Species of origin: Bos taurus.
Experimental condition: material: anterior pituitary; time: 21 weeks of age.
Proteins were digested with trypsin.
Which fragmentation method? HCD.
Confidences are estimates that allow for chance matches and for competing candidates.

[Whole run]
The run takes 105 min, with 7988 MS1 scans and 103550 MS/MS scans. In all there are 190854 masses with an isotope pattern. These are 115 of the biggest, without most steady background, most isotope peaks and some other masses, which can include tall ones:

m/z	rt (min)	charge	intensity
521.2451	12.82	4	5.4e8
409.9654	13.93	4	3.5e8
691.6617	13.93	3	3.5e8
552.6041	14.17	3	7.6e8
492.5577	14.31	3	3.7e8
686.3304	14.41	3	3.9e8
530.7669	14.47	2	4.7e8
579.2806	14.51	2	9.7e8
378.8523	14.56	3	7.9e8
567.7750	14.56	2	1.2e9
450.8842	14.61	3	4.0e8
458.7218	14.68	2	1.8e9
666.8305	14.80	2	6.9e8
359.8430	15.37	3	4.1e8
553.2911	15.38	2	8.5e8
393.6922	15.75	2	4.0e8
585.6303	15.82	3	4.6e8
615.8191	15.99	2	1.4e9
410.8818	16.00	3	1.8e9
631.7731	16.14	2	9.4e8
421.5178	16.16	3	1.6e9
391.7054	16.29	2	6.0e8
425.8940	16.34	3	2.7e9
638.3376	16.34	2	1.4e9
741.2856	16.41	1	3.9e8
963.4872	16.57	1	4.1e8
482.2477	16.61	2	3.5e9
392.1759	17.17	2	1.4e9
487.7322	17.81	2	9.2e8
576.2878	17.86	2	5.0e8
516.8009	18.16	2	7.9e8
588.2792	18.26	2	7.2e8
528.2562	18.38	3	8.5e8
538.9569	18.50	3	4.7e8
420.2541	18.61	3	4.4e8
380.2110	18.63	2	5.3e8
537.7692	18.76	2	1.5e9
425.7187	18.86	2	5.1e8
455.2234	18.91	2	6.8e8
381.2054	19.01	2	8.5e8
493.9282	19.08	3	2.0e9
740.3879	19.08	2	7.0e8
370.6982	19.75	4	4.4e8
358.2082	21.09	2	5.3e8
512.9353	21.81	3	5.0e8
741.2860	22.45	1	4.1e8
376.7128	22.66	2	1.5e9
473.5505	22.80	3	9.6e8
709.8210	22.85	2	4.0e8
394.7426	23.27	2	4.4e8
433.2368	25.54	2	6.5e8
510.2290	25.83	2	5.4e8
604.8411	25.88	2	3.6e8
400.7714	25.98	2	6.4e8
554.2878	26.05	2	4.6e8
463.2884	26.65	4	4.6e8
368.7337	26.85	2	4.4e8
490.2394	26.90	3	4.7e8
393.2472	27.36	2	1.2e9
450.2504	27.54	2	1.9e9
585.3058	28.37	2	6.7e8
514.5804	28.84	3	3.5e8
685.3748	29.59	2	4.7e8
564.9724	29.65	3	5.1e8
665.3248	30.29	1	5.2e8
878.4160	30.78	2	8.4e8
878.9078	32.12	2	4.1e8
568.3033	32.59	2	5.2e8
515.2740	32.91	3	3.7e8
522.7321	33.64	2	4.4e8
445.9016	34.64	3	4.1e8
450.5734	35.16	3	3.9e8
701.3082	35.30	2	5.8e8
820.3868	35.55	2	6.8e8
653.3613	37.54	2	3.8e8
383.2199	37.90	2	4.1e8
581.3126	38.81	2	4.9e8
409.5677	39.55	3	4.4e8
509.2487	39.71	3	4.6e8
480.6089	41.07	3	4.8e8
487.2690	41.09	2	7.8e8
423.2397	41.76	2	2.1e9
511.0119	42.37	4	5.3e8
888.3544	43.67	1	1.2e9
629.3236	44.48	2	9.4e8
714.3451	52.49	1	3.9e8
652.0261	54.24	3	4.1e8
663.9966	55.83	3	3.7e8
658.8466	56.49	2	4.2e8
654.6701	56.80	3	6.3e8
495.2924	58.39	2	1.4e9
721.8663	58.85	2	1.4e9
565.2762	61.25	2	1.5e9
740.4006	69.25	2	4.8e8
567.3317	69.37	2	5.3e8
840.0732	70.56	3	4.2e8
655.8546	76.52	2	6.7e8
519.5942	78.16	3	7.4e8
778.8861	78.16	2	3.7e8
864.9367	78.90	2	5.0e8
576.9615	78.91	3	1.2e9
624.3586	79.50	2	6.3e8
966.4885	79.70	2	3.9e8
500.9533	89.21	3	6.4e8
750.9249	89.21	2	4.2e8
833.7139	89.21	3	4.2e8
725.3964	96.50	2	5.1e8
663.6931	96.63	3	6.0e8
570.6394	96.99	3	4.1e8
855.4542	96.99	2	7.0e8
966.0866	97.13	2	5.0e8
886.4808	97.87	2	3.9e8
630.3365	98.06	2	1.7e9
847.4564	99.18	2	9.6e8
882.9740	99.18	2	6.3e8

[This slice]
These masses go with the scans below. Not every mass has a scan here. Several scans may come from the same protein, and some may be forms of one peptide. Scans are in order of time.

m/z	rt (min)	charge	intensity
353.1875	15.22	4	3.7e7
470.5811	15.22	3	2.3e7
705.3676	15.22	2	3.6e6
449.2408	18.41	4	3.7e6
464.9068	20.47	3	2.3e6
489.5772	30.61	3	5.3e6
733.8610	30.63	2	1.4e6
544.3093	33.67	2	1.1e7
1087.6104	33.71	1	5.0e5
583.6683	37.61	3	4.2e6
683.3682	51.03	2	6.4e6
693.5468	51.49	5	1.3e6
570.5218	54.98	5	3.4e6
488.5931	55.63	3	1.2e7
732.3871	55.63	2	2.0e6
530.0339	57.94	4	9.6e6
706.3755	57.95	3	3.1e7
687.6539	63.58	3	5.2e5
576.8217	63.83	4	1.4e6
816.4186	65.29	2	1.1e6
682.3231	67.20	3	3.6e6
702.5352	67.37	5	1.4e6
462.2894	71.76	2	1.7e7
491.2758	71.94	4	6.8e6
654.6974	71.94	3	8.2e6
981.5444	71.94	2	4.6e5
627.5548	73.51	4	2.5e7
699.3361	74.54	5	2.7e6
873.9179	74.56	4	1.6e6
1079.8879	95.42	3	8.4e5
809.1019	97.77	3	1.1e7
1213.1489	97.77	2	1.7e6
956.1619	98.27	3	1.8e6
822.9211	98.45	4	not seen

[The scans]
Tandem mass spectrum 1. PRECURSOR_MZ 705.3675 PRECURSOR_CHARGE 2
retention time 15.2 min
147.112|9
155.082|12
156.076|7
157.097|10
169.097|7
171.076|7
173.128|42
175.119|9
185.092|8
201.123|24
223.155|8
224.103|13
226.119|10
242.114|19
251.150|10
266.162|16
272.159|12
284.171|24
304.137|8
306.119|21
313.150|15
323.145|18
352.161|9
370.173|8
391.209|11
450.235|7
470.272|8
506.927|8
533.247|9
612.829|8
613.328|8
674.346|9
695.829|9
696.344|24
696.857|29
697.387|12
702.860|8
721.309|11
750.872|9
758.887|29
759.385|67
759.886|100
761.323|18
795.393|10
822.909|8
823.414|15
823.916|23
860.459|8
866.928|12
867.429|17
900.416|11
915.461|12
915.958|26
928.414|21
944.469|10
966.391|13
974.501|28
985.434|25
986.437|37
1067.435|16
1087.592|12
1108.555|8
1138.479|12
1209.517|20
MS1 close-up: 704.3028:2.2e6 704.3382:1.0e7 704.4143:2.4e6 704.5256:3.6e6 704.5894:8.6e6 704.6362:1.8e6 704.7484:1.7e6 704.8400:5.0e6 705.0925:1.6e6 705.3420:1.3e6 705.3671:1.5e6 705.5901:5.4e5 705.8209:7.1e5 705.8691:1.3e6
Fragment assignments: 147.112 = y1 | 284.171 = y2 | 470.272 = y4 | 697.387 = y6 | 860.459 = y7 | 974.501 = y8 | 1087.592 = y9 | 612.829 = y10++ | 323.145 = b3 | 266.162 = y2-H2O | 306.119 = b3-NH3 | 533.247 = b5-NH3 | 1108.555 = b10-H2O | 696.857 = prec-NH3++ | 613.328 = y10++ 13C
Possible peptides: {"QGHINYVQSVHK": "99%"}
Source protein: FRAS1-related extracellular matrix protein 2 (FREM2, F1MFH3)

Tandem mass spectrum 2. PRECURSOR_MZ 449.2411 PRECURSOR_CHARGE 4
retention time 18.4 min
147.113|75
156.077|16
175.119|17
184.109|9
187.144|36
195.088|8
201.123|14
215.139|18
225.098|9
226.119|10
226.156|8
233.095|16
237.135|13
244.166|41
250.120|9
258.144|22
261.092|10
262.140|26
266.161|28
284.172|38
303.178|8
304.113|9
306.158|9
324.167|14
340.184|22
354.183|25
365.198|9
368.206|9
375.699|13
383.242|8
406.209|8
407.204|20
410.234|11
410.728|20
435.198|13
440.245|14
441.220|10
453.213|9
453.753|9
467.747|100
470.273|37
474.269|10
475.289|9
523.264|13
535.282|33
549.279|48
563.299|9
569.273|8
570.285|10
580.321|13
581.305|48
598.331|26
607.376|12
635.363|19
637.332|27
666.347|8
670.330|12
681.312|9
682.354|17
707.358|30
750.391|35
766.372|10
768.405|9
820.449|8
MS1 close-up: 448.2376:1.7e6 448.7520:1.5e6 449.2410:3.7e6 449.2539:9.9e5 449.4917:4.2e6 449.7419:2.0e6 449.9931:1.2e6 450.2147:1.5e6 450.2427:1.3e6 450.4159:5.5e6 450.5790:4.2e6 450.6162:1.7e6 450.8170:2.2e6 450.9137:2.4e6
Relative to scan 1, this peptide measures about 384.21 Da heavier. The peaks in common include that scan's y1, y2 and y4. Moved by the same mass: that scan's b3 to 707.358 (b6 here).
Fragment assignments: 147.113 = y1 | 284.172 = y2 | 383.242 = y3 | 470.273 = y4 | 598.331 = y5 | 707.358 = b6 | 354.183 = b6++ | 820.449 = b7 | 410.728 = b7++ | 467.747 = b8++ | 549.279 = b9++ | 266.161 = y2-H2O | 580.321 = y5-H2O | 581.305 = y5-NH3 | 184.109 = b3-H2O++ | 201.123 = a2 | 195.088 = int(GH) | 237.135 = int(VH) | 306.158 = int(SVH-H2O) | 324.167 = int(SVH)
Possible peptides: {"DLRQGHINYVQSVHK": "99%"}
Source protein: FRAS1-related extracellular matrix protein 2 (FREM2, F1MFH3)

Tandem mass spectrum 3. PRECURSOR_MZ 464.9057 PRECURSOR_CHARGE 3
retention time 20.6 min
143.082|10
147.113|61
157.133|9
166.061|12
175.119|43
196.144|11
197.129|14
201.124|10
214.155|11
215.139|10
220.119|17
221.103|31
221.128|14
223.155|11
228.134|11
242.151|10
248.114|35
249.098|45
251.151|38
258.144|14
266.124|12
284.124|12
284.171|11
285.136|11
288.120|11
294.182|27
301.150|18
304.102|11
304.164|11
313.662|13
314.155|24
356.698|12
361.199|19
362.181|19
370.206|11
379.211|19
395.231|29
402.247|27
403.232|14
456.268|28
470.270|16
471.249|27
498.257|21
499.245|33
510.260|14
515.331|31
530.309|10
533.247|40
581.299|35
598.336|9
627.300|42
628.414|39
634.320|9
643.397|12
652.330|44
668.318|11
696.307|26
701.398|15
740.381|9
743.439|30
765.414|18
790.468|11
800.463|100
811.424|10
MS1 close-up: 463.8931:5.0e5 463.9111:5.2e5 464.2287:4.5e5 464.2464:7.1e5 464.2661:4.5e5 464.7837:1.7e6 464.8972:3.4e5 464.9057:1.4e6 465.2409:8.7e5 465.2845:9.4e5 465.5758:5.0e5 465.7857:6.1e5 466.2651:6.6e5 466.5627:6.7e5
Compared with scan 1, this peptide measures about 17.03 Da lighter. The peaks in common include scan 1's y1, y2 and y4.
Fragment assignments: 147.113 = y1 | 284.171 = y2 | 470.270 = y4 | 598.336 = y5 | 533.247 = b5 | 696.307 = b6 | 581.299 = y5-NH3 | 668.318 = a6
Possible peptides: {"[-17.0265]-QGHINYVQSVHK": "90%"}
Source protein: FRAS1-related extracellular matrix protein 2 (FREM2, F1MFH3)

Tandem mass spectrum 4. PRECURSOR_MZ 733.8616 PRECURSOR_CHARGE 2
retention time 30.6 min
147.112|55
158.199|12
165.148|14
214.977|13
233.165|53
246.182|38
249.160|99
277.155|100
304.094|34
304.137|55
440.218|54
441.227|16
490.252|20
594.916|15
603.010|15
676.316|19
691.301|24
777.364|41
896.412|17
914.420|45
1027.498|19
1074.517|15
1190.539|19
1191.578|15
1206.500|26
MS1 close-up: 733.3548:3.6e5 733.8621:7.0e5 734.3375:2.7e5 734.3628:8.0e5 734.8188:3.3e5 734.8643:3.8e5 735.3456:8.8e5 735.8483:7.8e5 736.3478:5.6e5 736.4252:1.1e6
Fragment assignments: 147.112 = y1 | 246.182 = y2 | 490.252 = y4 | 676.316 = y6 | 777.364 = y7 | 914.420 = y8 | 1027.498 = y9 | 277.155 = b2 | 440.218 = b3 | 896.412 = y8-H2O | 249.160 = a2
Possible peptides: {"IYYIHTADDEVK": "99%"}
Source protein: FRAS1-related extracellular matrix protein 2 (FREM2, F1MFH3)

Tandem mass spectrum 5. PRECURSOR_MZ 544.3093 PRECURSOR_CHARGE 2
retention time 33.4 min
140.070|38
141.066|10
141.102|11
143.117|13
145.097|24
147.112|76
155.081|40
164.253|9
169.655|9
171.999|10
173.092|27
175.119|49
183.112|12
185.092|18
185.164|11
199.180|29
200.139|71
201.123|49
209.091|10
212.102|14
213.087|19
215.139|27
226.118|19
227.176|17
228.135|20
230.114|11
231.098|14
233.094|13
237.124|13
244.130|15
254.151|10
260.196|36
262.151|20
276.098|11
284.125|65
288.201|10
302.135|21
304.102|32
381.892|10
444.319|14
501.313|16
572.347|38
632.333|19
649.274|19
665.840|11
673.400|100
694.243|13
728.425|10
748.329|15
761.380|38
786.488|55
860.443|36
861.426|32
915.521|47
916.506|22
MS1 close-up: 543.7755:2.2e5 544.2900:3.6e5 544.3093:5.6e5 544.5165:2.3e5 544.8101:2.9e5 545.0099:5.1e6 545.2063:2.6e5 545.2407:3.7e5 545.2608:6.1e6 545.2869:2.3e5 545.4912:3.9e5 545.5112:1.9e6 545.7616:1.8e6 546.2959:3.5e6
Fragment assignments: 175.119 = y1 | 288.201 = y2 | 501.313 = y4 | 572.347 = y5 | 673.400 = y6 | 786.488 = y7 | 915.521 = y8 | 173.092 = b2 | 302.135 = b3 | 155.081 = b2-H2O | 284.125 = b3-H2O | 145.097 = a2
Possible peptides: {"ATEITANVIR": "99%"}
Source protein: FRAS1-related extracellular matrix protein 2 (FREM2, F1MFH3)

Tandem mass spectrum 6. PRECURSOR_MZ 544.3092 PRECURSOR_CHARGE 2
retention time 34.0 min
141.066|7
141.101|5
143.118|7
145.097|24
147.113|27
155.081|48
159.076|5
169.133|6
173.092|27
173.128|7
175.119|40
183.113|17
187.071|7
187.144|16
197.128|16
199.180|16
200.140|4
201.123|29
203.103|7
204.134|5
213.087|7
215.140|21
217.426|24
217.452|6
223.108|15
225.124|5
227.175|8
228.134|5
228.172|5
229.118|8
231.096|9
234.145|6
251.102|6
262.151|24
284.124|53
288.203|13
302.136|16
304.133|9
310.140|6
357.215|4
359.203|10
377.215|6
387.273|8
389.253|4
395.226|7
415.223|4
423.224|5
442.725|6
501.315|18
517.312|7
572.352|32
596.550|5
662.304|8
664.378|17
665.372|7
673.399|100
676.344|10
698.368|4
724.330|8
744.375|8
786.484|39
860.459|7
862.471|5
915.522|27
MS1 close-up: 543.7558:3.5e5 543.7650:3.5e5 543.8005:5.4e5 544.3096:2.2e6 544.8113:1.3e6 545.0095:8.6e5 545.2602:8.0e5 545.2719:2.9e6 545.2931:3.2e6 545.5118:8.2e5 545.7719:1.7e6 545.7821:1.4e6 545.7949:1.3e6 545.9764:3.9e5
Same precursor as scan 5. Shared peaks include scan 5's b3, y1, y2, y4, y5, y6, y7 and y8.
Fragment assignments: 175.119 = y1 | 288.203 = y2 | 387.273 = y3 | 501.315 = y4 | 572.352 = y5 | 673.399 = y6 | 786.484 = y7 | 915.522 = y8 | 173.092 = b2 | 302.136 = b3 | 415.223 = b4 | 155.081 = b2-H2O | 284.124 = b3-H2O | 145.097 = a2 | 187.144 = int(IT-CO) | 197.128 = int(IT-H2O) | 203.103 = int(TE-CO) | 213.087 = int(TE-H2O) | 215.140 = int(IT) | 231.096 = int(TE)
Possible peptides: {"ATEITANVIR": "99%"}
Source protein: FRAS1-related extracellular matrix protein 2 (FREM2, F1MFH3)

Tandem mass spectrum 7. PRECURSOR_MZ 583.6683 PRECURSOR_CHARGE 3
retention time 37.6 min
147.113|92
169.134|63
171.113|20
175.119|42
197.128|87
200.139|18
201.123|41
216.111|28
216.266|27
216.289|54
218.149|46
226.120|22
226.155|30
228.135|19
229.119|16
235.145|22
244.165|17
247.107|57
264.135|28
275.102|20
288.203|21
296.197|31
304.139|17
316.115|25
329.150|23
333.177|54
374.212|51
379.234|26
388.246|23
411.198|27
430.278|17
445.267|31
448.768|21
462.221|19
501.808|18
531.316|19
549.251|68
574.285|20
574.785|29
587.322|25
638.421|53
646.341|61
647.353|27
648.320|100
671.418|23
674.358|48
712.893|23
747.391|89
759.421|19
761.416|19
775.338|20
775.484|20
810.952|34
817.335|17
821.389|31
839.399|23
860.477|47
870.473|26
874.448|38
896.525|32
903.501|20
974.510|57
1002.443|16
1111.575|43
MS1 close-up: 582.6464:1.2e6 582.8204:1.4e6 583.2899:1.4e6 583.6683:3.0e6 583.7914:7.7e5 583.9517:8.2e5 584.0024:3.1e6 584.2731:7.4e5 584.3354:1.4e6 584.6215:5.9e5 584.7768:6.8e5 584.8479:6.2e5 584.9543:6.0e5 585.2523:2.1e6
Fragment assignments: 147.113 = y1 | 333.177 = y3 | 462.221 = y4 | 549.251 = y5 | 648.320 = y6 | 747.391 = y7 | 860.477 = y8 | 974.510 = y9 | 1111.575 = y10 | 712.893 = y13++ | 810.952 = y15++ | 226.155 = b2 | 638.421 = b6 | 775.484 = b7 | 388.246 = b7++ | 445.267 = b8++ | 501.808 = b9++ | 296.197 = int(PVV) | 316.115 = int(EGE)
Possible peptides: {"KPVVTIHNLVVSEGEK": "99%"}
Source protein: FRAS1-related extracellular matrix protein 2 (FREM2, F1MFH3)
Likely interfering peptide: QYDIDEAIAK [z=2] - 218.149 = y2 | 531.316 = y5 | 646.341 = y6 | 759.421 = y7 | 874.448 = y8

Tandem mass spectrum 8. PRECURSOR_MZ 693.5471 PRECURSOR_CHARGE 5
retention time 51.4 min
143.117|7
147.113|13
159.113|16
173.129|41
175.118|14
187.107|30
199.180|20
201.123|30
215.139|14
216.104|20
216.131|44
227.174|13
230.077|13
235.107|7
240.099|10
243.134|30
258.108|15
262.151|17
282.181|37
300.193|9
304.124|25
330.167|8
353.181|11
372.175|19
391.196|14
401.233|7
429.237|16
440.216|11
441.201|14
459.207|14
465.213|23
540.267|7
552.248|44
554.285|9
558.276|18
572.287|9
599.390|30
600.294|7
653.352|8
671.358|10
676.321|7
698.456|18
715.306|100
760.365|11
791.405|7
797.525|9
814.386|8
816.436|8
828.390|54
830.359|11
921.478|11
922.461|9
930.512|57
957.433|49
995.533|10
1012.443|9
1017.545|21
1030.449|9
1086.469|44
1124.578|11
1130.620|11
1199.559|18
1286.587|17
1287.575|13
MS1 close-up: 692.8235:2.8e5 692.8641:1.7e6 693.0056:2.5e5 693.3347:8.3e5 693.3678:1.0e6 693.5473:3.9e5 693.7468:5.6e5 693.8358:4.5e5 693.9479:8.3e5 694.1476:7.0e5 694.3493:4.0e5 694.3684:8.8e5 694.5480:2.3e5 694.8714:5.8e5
Fragment assignments: 175.118 = y1 | 599.390 = y5 | 300.193 = y5++ | 698.456 = y6 | 797.525 = y7 | 201.123 = b2 | 572.287 = b5 | 372.175 = b7++ | 814.386 = b8 | 1030.449 = b10 | 1012.443 = b10-H2O | 715.306 = b14-NH3++ | 173.129 = a2 | 240.099 = int(GAE-H2O) | 258.108 = int(GAE) | 330.167 = int(ESL)
Possible peptides: {"ISYAHNGAESLTDSC[+57.0215]SLEVSDRHHVVPITLR": "90%"}
Source protein: FRAS1-related extracellular matrix protein 2 (FREM2, F1MFH3)
Likely interfering peptide: VSLEEIYSGC[+57.0215]TK [z=2] - 147.113 = y1 | 187.107 = b2 | 429.237 = b4 | 465.213 = y4 | 552.248 = y5 | 558.276 = b5 | 671.358 = b6 | 828.390 = y7 | 957.433 = y8 | 1199.559 = y10 | 1286.587 = y11

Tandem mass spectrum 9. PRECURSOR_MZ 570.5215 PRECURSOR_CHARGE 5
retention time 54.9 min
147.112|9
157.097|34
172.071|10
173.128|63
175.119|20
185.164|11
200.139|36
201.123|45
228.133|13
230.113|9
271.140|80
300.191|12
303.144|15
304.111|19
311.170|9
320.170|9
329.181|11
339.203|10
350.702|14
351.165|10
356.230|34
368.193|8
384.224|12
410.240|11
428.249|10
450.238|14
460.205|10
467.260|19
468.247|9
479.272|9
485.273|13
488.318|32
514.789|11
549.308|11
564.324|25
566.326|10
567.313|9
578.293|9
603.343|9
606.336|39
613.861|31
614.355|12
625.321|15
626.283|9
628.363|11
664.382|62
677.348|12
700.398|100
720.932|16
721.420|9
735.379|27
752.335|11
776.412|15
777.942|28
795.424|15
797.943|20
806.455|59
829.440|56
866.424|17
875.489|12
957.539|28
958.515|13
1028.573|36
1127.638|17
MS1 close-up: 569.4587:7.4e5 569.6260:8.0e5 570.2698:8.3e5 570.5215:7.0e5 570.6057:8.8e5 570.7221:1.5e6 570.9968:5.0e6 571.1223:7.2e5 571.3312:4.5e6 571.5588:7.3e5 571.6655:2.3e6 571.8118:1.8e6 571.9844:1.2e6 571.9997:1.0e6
Fragment assignments: 147.112 = y1 | 677.348 = y6 | 776.412 = y7 | 875.489 = y8 | 485.273 = y13+++ | 201.123 = b2 | 1028.573 = b19-NH3++ | 173.128 = a2
Possible peptides: {"ISISDVDNKKPVVTIHNLVVSEGEKK": "60%"}
Source protein: FRAS1-related extracellular matrix protein 2 (FREM2, F1MFH3), if the peptide is right
Likely interfering peptide: VGNLTVVAKEPDSILR [z=3] - 157.097 = b2 | 175.119 = y1 | 271.140 = b3 | 384.224 = b4 | 488.318 = y4 | 603.343 = y5 | 700.398 = y6 | 829.440 = y7 | 957.539 = y8 | 1127.638 = y10

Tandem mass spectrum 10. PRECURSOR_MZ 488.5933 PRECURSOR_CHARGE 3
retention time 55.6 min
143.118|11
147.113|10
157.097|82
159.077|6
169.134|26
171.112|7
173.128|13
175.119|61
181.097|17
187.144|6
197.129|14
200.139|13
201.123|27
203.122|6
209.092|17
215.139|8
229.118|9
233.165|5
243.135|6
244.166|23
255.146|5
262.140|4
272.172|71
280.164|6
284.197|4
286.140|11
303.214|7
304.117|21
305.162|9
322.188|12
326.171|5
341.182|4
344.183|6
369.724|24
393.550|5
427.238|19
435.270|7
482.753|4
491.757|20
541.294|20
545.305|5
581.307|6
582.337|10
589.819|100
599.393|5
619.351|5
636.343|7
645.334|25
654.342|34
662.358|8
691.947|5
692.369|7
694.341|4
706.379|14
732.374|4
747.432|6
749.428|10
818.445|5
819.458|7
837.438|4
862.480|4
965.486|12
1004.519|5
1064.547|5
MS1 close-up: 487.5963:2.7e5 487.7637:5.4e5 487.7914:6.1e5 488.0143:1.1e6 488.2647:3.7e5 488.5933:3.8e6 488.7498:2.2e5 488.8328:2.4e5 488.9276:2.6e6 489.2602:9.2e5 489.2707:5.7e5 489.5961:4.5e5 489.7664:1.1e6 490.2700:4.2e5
Fragment assignments: 175.119 = y1 | 322.188 = y2 | 435.270 = y3 | 582.337 = y4 | 369.724 = y5++ | 427.238 = y6++ | 491.757 = y7++ | 541.294 = y8++ | 589.819 = y9++ | 393.550 = y9+++ | 654.342 = y10++ | 157.097 = b2 | 286.140 = b3 | 645.334 = b11++ | 305.162 = y2-NH3 | 965.486 = y7-NH3 | 482.753 = y7-H2O++ | 1064.547 = y8-NH3 | 581.307 = y9-NH3++ | 169.134 = int(PV-CO) | 197.129 = int(PV) | 201.123 = int(VE-CO) | 229.118 = int(VE) | 326.171 = int(VEP)
Possible peptides: {"GVEPVEDRFIFR": "99%"}
Source protein: FRAS1-related extracellular matrix protein 2 (FREM2, F1MFH3)

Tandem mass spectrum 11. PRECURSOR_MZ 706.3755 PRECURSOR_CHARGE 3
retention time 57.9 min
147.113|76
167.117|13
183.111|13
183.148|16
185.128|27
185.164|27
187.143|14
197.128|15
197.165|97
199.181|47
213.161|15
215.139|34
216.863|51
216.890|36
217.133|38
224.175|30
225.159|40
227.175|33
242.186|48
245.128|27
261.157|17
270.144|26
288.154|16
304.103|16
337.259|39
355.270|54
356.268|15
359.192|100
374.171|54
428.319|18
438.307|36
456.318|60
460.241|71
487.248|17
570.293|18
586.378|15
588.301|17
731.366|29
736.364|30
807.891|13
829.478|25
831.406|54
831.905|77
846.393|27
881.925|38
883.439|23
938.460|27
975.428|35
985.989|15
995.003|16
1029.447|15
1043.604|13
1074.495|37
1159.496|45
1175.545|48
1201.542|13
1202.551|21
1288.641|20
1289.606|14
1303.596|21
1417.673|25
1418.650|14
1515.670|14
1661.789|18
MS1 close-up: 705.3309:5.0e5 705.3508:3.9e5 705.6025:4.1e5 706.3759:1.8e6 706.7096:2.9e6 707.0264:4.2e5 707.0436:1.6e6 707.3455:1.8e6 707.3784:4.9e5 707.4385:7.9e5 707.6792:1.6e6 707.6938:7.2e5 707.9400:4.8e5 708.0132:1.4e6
Fragment assignments: 147.113 = y1 | 359.192 = y3 | 460.241 = y4 | 731.366 = y6 | 846.393 = y7 | 975.428 = y8 | 1074.495 = y9 | 1175.545 = y10 | 1288.641 = y11 | 1417.673 = y12 | 1661.789 = y14 | 831.406 = y14++ | 881.925 = y15++ | 938.460 = y16++ | 995.003 = y17++ | 242.186 = b2 | 355.270 = b3 | 456.318 = b4 | 829.478 = b7 | 1043.604 = b9 | 985.989 = b17++ | 224.175 = b2-H2O | 225.159 = b2-NH3 | 337.259 = b3-H2O | 438.307 = b4-H2O | 428.319 = a4 | 187.143 = int(IT-CO) | 197.128 = int(IT-H2O) | 199.181 = int(LI-CO) | 215.139 = int(IT) | 217.133 = int(PF-CO) | 227.175 = int(LI) | 245.128 = int(PF) | 374.171 = int(PFE) | 588.301 = int(PFELT) | 831.905 = y14++ 13C
Possible peptides: {"KLITPFELTVEDRDTPDK": "99%"}
Source protein: FRAS1-related extracellular matrix protein 2 (FREM2, F1MFH3)

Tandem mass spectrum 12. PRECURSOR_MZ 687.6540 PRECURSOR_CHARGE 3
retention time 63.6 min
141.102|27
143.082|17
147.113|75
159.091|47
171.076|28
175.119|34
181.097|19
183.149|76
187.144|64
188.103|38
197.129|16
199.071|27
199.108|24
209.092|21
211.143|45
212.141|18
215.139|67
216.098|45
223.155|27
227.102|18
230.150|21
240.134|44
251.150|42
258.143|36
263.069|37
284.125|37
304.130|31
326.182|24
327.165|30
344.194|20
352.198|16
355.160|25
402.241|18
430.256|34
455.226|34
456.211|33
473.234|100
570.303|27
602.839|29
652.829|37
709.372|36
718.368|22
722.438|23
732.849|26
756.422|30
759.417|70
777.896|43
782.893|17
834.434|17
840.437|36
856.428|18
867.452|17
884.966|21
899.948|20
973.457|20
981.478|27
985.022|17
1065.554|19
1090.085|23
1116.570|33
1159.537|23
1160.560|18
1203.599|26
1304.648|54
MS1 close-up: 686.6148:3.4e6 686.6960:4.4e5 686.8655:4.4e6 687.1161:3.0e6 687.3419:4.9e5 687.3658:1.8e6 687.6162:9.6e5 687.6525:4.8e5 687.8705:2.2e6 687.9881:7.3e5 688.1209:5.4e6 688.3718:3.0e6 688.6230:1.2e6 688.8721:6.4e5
Fragment assignments: 175.119 = y1 | 718.368 = y12++ | 782.893 = y13++ | 856.428 = y14++ | 899.948 = y15++ | 263.069 = b2 | 709.372 = y12-H2O++ | 199.071 = b2-CH4SO
Possible peptides: {"M[+15.9949]DSFEFQVTDGRNPVFR": "90%"}
Source protein: FRAS1-related extracellular matrix protein 2 (FREM2, F1MFH3)

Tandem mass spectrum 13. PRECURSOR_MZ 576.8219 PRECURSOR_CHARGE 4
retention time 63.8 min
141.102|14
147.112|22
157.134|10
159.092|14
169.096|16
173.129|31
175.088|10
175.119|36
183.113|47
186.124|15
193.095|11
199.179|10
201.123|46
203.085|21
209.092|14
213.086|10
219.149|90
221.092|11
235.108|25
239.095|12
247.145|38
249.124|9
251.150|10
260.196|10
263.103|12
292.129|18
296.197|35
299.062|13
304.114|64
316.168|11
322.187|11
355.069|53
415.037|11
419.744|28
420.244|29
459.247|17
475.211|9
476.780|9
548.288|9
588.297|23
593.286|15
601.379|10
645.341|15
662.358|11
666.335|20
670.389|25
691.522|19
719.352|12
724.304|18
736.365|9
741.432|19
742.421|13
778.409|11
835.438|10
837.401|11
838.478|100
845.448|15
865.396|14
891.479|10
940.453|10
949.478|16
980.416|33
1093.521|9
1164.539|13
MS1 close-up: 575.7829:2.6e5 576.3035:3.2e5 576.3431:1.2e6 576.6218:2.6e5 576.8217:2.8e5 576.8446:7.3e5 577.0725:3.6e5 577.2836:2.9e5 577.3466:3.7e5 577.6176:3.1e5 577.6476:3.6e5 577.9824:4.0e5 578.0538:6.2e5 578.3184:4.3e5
Fragment assignments: 175.119 = y1 | 601.379 = y5 | 845.448 = y7 | 201.123 = b2 | 183.113 = b2-H2O | 173.129 = a2
Possible peptides: {"LSGQVLHVGGIFHLEDIKQGR isolated at M+1": "30%"}
Source protein: FRAS1-related extracellular matrix protein 2 (FREM2, F1MFH3), if the peptide is right

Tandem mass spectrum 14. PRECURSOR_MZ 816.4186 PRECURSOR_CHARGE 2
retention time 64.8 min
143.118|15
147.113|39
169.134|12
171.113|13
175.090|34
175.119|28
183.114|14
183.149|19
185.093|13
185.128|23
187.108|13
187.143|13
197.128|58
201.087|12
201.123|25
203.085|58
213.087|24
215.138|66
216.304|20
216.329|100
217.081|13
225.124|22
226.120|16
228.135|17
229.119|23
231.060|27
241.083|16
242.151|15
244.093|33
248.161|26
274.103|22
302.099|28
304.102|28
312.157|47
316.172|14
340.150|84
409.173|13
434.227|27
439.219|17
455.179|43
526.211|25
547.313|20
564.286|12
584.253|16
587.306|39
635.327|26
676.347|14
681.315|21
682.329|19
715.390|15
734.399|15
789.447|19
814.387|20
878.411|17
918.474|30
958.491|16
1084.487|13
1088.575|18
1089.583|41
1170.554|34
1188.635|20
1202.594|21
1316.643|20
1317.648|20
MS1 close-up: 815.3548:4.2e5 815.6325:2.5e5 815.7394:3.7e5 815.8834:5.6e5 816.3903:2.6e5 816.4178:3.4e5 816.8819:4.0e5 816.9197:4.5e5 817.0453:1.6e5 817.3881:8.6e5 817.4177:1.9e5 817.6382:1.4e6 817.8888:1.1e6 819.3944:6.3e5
Fragment assignments: 147.113 = y1 | 248.161 = y2 | 434.227 = y4 | 547.313 = y5 | 676.347 = y6 | 789.447 = y7 | 918.474 = y8 | 1088.575 = y10 | 1316.643 = y12 | 715.390 = y13++ | 203.085 = b2 | 316.172 = b3 | 584.253 = b6-NH3 | 175.090 = a2 | 1317.648 = y12 13C
Possible peptides: {"MAINNGLEIEIGETK": "99%"}
Source protein: FRAS1-related extracellular matrix protein 2 (FREM2, F1MFH3)

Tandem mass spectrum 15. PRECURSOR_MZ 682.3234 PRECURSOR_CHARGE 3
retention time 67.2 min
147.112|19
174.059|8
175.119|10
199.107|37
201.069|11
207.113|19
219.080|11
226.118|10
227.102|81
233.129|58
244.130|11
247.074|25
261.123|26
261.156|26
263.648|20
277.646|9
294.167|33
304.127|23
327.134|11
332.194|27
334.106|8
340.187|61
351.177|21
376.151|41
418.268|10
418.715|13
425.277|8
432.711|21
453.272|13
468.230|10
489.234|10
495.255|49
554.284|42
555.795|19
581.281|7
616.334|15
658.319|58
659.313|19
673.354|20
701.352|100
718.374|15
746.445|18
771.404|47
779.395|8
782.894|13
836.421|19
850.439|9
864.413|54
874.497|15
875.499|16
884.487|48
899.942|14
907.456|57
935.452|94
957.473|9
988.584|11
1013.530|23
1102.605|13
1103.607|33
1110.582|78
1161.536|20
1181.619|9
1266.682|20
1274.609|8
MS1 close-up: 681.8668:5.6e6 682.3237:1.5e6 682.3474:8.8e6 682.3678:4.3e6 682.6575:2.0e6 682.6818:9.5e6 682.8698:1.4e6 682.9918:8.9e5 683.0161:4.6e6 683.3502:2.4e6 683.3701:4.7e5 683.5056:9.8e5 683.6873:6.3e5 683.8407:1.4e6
Against scan 12, this peptide measures about 15.99 Da lighter. The peaks in common include scan 12's y1, y12++, y13++ and y15++. Moved by the same mass: scan 12's b2 to 247.074.
Fragment assignments: 175.119 = y1 | 718.374 = y12++ | 782.894 = y13++ | 899.942 = y15++ | 247.074 = b2 | 334.106 = b3 | 219.080 = a2
Possible peptides: {"MDSFEFQVTDGRNPVFR": "90%"}
Source protein: FRAS1-related extracellular matrix protein 2 (FREM2, F1MFH3)
Likely interfering peptide: RHPYFYAPELLYYANK [z=3] - 147.112 = y1 | 261.156 = y2 | 294.167 = b2 | 332.194 = y3 | 495.255 = y4 | 554.284 = b4 | 658.319 = y5 | 701.352 = b5 | 771.404 = y6 | 864.413 = b6 | 884.487 = y7 | 935.452 = b7 | 1013.530 = y8 | 1110.582 = y9 | 1181.619 = y10

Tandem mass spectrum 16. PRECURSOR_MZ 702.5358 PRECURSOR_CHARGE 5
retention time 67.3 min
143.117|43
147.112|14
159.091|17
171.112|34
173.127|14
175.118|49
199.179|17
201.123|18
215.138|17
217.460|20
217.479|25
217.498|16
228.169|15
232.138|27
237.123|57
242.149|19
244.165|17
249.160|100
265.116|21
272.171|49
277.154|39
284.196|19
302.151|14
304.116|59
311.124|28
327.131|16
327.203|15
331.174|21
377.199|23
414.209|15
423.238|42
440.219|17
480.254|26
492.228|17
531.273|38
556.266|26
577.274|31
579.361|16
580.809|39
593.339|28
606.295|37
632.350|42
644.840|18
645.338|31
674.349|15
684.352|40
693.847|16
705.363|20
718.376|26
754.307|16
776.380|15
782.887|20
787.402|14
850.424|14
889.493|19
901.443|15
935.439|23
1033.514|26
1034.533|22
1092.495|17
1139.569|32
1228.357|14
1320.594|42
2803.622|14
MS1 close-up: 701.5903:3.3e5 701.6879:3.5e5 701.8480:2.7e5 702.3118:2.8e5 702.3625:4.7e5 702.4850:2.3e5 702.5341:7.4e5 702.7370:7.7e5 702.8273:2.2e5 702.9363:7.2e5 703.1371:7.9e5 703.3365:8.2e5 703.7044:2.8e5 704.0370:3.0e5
Compared with scan 12, this peptide measures about 1447.70 Da heavier. The peaks in common include scan 12's y1, y12++ and y13++.
Fragment assignments: 175.118 = y1 | 632.350 = y5 | 423.238 = y7++ | 531.273 = y9++ | 580.809 = y10++ | 644.840 = y11++ | 718.376 = y12++ | 782.887 = y13++ | 277.154 = b2 | 440.219 = b3 | 1092.495 = b9 | 1320.594 = b11 | 249.160 = a2 | 414.209 = int(YIH) | 577.274 = int(YYIH)
Possible peptides: {"IYYIHTADDEVKM[+15.9949]DSFEFQVTDGRNPVFR": "90%"}
Source protein: FRAS1-related extracellular matrix protein 2 (FREM2, F1MFH3)

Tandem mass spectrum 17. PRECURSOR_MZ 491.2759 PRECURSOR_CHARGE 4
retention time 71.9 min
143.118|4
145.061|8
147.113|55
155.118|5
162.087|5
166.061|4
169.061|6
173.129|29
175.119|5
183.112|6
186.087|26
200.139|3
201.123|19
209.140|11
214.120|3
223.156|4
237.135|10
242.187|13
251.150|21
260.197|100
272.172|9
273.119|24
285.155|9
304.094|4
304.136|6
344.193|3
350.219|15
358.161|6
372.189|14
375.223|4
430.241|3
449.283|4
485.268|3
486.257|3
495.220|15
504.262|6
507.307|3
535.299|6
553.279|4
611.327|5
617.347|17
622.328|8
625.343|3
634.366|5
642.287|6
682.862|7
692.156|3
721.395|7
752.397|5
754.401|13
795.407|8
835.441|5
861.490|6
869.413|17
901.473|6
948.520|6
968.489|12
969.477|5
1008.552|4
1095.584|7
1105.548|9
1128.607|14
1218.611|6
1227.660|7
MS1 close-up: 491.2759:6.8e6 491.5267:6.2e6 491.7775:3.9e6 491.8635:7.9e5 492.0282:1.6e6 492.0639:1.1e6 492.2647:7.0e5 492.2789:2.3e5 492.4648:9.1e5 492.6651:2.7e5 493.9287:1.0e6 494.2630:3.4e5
Fragment assignments: 147.113 = y1 | 260.197 = y2 | 375.223 = y3 | 504.262 = y4 | 617.347 = y5 | 754.401 = y6 | 901.473 = y7 | 1128.607 = y10 | 1227.660 = y11 | 682.862 = y12++ | 201.123 = b2 | 485.268 = b5 | 948.520 = b10 | 242.187 = y2-H2O | 486.257 = y4-H2O | 183.112 = b2-H2O | 721.395 = b14-NH3++ | 173.129 = a2 | 145.061 = int(SG) | 186.087 = int(GQ) | 209.140 = int(HV-CO) | 223.156 = int(LH-CO) | 237.135 = int(HV) | 251.150 = int(LH) | 273.119 = int(SGQ) | 285.155 = int(GQV) | 350.219 = int(VLH) | 358.161 = int(LED) | 372.189 = int(SGQV) | 449.283 = int(VLHV) | 495.220 = int(HLED)
Possible peptides: {"LSGQVLHVGGIFHLEDIK": "99%"}
Source protein: FRAS1-related extracellular matrix protein 2 (FREM2, F1MFH3)

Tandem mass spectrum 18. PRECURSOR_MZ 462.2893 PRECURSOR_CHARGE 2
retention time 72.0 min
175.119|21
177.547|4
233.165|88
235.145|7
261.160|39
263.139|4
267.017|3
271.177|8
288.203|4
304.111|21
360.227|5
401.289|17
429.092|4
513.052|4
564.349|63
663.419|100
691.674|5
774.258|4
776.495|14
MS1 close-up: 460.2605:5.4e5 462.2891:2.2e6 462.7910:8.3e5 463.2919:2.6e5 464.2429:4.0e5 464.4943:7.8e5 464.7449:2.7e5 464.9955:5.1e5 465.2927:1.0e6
Fragment assignments: 175.119 = y1 | 288.203 = y2 | 401.289 = y3 | 564.349 = y4 | 663.419 = y5 | 776.495 = y6 | 261.160 = b2 | 360.227 = b3 | 271.177 = y2-NH3 | 233.165 = a2 | 235.145 = int(VY-CO) | 263.139 = int(VY)
Possible peptides: {"FLVYIIR": "98%"}
Source protein: FRAS1-related extracellular matrix protein 2 (FREM2, F1MFH3)

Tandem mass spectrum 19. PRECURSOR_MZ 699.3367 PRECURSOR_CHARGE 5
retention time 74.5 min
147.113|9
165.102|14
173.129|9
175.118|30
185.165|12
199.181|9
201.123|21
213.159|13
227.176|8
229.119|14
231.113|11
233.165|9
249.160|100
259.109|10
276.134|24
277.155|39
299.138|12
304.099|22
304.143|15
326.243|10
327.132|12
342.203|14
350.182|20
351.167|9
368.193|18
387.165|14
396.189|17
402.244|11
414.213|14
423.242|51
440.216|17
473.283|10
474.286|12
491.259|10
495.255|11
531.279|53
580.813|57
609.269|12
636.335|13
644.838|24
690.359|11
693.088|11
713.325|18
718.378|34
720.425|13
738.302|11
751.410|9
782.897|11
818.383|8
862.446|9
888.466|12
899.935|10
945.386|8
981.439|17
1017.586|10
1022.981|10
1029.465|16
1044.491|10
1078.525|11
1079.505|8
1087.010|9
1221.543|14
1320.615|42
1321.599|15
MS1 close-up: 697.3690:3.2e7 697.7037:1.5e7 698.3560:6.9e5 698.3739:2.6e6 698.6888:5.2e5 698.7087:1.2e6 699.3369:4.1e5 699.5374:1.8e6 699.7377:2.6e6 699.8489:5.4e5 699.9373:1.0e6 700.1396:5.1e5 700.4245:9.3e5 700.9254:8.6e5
Relative to scan 16, this peptide measures about 16.00 Da lighter. The peaks in common include scan 16's b11, y1, y7++, y9++, y10++, y11++, y12++ and y13++.
Fragment assignments: 175.118 = y1 | 423.242 = y7++ | 531.279 = y9++ | 580.813 = y10++ | 644.838 = y11++ | 718.378 = y12++ | 782.897 = y13++ | 899.935 = y15++ | 1022.981 = y17++ | 1087.010 = y18++ | 277.155 = b2 | 440.216 = b3 | 690.359 = b5 | 862.446 = b7 | 1221.543 = b10 | 1320.615 = b11 | 1029.465 = b17++ | 636.335 = y11-NH3++ | 1078.525 = y18-NH3++ | 249.160 = a2 | 173.129 = int(VT-CO) | 201.123 = int(VT) | 229.119 = int(EV) | 276.134 = int(FQ) | 299.138 = int(YY-CO) | 327.132 = int(YY) | 414.213 = int(YIH)
Possible peptides: {"IYYIHTADDEVKMDSFEFQVTDGRNPVFR": "99%"}
Source protein: FRAS1-related extracellular matrix protein 2 (FREM2, F1MFH3)

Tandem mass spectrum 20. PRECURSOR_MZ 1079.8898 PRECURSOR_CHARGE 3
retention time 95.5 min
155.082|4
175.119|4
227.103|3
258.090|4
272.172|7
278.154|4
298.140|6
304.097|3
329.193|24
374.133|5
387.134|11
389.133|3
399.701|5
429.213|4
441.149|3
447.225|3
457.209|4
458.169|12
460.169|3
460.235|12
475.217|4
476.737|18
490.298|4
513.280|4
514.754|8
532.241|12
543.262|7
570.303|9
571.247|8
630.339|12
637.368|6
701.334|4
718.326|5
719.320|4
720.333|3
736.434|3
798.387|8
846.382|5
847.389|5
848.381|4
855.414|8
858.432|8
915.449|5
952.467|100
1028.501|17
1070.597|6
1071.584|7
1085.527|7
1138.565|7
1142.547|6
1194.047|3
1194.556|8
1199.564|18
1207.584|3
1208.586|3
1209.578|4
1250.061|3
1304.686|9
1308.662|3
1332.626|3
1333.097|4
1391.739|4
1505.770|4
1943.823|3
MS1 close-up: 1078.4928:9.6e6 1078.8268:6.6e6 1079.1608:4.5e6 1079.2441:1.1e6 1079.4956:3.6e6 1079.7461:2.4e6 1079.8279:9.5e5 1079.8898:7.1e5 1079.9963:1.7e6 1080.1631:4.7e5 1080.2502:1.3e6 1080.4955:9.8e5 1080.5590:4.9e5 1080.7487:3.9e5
Fragment assignments: 175.119 = y1 | 490.298 = y4 | 637.368 = y5 | 736.434 = y6 | 1304.686 = y11 | 1505.770 = y13 | 858.432 = y15-H2O++ | 952.467 = y17-H2O++
Possible peptides: {"EGGKVTLTTDLLSTSDLNSPDENLVFTITR isolated at M+1": "90%"}
Source protein: FRAS1-related extracellular matrix protein 2 (FREM2, F1MFH3)

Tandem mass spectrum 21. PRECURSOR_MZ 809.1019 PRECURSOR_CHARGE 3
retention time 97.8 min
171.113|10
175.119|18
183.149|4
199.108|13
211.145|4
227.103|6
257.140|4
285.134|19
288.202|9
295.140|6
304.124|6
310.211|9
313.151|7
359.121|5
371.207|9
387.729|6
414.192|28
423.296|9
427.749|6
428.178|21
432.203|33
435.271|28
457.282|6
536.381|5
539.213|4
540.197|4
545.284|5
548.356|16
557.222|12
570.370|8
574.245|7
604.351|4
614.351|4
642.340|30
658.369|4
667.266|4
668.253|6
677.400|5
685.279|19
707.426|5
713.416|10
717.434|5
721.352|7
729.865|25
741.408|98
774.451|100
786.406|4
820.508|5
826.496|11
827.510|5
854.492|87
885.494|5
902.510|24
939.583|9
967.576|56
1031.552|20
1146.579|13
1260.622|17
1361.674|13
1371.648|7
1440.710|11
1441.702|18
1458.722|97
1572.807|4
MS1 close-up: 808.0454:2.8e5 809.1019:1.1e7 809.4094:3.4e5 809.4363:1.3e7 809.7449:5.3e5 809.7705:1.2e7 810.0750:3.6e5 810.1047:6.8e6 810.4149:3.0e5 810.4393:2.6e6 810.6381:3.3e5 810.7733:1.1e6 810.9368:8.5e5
Fragment assignments: 175.119 = y1 | 288.202 = y2 | 435.271 = y3 | 548.356 = y4 | 677.400 = y5 | 774.451 = y6 | 387.729 = y6++ | 902.510 = y7 | 1031.552 = y8 | 1146.579 = y9 | 1260.622 = y10 | 1361.674 = y11 | 1458.722 = y12 | 729.865 = y12++ | 786.406 = y13++ | 285.134 = b2 | 432.203 = b3 | 642.340 = b5 | 741.408 = b6 | 371.207 = b6++ | 854.492 = b7 | 427.749 = b7++ | 967.576 = b8 | 1440.710 = y12-H2O | 1441.702 = y12-NH3 | 721.352 = y12-NH3++ | 414.192 = b3-H2O | 257.140 = a2 | 713.416 = a6 | 826.496 = a7 | 939.583 = a8 | 171.113 = int(PT-CO) | 183.149 = int(PI-CO) | 199.108 = int(PT) | 211.145 = int(PI) | 227.103 = int(PE) | 295.140 = int(PTN-H2O) | 310.211 = int(PIV) | 313.151 = int(PTN) | 359.121 = int(NDE) | 423.296 = int(PIVI) | 428.178 = int(PTND) | 457.282 = int(FPIV) | 536.381 = int(PIVII) | 557.222 = int(PTNDE) | 685.279 = int(PTNDEQ)
Possible peptides: {"HFFPIVIIPTNDEQPEIFIR": "99%"}
Source protein: FRAS1-related extracellular matrix protein 2 (FREM2, F1MFH3)

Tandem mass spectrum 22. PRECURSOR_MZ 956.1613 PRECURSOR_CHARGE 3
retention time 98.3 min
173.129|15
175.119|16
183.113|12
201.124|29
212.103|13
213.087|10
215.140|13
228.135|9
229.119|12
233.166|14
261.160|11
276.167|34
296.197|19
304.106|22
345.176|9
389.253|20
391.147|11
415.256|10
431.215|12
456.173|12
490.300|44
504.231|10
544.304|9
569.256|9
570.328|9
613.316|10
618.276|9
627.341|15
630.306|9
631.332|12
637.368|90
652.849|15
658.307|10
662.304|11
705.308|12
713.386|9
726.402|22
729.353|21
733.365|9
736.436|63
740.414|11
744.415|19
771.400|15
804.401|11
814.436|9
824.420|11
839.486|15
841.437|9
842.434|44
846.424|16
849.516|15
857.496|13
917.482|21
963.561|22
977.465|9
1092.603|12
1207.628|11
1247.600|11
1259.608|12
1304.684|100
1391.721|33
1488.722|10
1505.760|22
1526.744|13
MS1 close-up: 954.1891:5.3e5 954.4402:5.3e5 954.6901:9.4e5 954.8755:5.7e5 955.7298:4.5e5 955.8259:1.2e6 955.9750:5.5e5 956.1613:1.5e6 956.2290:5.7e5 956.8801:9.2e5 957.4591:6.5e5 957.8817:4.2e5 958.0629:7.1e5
Fragment assignments: 175.119 = y1 | 276.167 = y2 | 389.253 = y3 | 490.300 = y4 | 637.368 = y5 | 736.436 = y6 | 849.516 = y7 | 963.561 = y8 | 1092.603 = y9 | 1207.628 = y10 | 1304.684 = y11 | 652.849 = y11++ | 1391.721 = y12 | 1505.760 = y13 | 201.124 = b2 | 415.256 = b4 | 631.332 = b6 | 744.415 = b7 | 857.496 = b8 | 1488.722 = y13-NH3 | 183.113 = b2-H2O | 296.197 = b3-H2O | 613.316 = b6-H2O | 726.402 = b7-H2O | 839.486 = b8-H2O | 173.129 = a2 | 213.087 = int(PD) | 215.140 = int(TL) | 228.135 = int(LN) | 229.119 = int(DL) | 391.147 = int(STSD) | 431.215 = int(LTTD) | 456.173 = int(PDEN) | 569.256 = int(PDENL)
Possible peptides: {"VTLTTDLLSTSDLNSPDENLVFTITR isolated at M+1": "99%"}
Source protein: FRAS1-related extracellular matrix protein 2 (FREM2, F1MFH3)

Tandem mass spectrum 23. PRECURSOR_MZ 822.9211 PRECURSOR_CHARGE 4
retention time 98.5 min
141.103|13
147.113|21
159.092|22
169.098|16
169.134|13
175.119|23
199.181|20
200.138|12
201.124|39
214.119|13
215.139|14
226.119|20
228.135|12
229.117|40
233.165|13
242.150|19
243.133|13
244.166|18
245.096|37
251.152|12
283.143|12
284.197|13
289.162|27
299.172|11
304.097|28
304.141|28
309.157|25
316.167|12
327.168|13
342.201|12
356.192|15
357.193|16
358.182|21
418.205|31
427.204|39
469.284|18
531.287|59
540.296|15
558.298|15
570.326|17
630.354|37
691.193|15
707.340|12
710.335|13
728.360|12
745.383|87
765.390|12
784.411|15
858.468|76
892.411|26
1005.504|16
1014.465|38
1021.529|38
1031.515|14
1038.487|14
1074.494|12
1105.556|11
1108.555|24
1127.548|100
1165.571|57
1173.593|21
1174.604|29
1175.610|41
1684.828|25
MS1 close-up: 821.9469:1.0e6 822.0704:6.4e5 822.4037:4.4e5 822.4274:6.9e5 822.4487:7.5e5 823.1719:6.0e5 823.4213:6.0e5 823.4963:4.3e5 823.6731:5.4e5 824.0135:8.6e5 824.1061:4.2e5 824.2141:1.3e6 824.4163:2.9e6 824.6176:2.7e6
Fragment assignments: 175.119 = y1 | 289.162 = y2 | 418.205 = y3 | 531.287 = y4 | 630.354 = y5 | 745.383 = y6 | 858.468 = y7 | 1021.529 = y8 | 1108.555 = y9 | 1165.571 = y10 | 214.119 = b2 | 469.284 = b4 | 357.193 = b6++ | 1014.465 = b9 | 1127.548 = b10 | 1684.828 = b15 | 728.360 = y6-NH3 | 141.103 = int(PA-CO) | 169.098 = int(PA) | 201.124 = int(LS) | 215.139 = int(TL) | 226.119 = int(PAG) | 229.117 = int(LD) | 243.133 = int(EL) | 245.096 = int(PM[+15.9949]) | 327.168 = int(PAGT) | 342.201 = int(VLE) | 558.298 = int(PM[+15.9949]LSL)
Possible peptides: {"VNVRPM[+15.9949]DGELPM[+15.9949]LSLPAGTLGSYLDVLENR": "99%"}
Source protein: FRAS1-related extracellular matrix protein 2 (FREM2, F1MFH3)

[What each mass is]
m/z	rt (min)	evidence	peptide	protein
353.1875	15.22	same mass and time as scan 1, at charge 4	QGHINYVQSVHK	FREM2
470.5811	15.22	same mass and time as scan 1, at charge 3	QGHINYVQSVHK	FREM2
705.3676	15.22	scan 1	QGHINYVQSVHK	FREM2
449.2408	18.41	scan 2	DLRQGHINYVQSVHK	FREM2
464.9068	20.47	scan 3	[-17.0265]-QGHINYVQSVHK	FREM2
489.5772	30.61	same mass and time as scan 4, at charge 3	IYYIHTADDEVK	FREM2
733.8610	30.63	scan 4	IYYIHTADDEVK	FREM2
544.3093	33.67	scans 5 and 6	ATEITANVIR	FREM2
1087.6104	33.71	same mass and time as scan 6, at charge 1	ATEITANVIR	FREM2
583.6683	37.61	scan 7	KPVVTIHNLVVSEGEK	FREM2
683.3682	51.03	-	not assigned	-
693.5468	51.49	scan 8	ISYAHNGAESLTDSC[+57.0215]SLEVSDRHHVVPITLR	FREM2
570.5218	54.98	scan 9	ISISDVDNKKPVVTIHNLVVSEGEKK (uncertain)	FREM2, if the peptide is right
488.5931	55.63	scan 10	GVEPVEDRFIFR	FREM2
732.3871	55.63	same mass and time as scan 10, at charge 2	GVEPVEDRFIFR	FREM2
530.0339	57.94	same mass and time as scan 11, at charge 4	KLITPFELTVEDRDTPDK	FREM2
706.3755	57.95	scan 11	KLITPFELTVEDRDTPDK	FREM2
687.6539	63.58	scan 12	M[+15.9949]DSFEFQVTDGRNPVFR	FREM2
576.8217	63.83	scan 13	LSGQVLHVGGIFHLEDIKQGR isolated at M+1 (only a guess)	FREM2, if the peptide is right
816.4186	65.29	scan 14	MAINNGLEIEIGETK	FREM2
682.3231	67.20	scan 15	MDSFEFQVTDGRNPVFR	FREM2
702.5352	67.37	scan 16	IYYIHTADDEVKM[+15.9949]DSFEFQVTDGRNPVFR	FREM2
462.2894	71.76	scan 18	FLVYIIR	FREM2
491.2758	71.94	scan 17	LSGQVLHVGGIFHLEDIK	FREM2
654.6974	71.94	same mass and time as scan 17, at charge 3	LSGQVLHVGGIFHLEDIK	FREM2
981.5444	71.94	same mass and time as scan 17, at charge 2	LSGQVLHVGGIFHLEDIK	FREM2
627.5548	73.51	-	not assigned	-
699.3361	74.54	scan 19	IYYIHTADDEVKMDSFEFQVTDGRNPVFR	FREM2
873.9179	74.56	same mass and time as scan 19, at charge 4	IYYIHTADDEVKMDSFEFQVTDGRNPVFR	FREM2
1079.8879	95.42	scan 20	EGGKVTLTTDLLSTSDLNSPDENLVFTITR isolated at M+1	FREM2
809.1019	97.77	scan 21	HFFPIVIIPTNDEQPEIFIR	FREM2
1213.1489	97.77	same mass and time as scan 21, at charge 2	HFFPIVIIPTNDEQPEIFIR	FREM2
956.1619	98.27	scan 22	VTLTTDLLSTSDLNSPDENLVFTITR isolated at M+1	FREM2
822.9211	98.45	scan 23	VNVRPM[+15.9949]DGELPM[+15.9949]LSLPAGTLGSYLDVLENR	FREM2

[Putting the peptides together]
- Scans 1, 2, 3, 4, 5, 6, 7, 8, 10, 11, 12, 14, 15, 16, 17, 18, 19, 20, 21, 22 and 23: 17 peptides of FRAS1-related extracellular matrix protein 2 (FREM2, F1MFH3). These scans cover residues 879-896, 900-970, 1140-1166, 1177-1196, 1306-1320, 1338-1344, 1433-1462, 1492-1520 and 1533-1566 of its 3172 residues. Scans 9 and 13 may belong here too.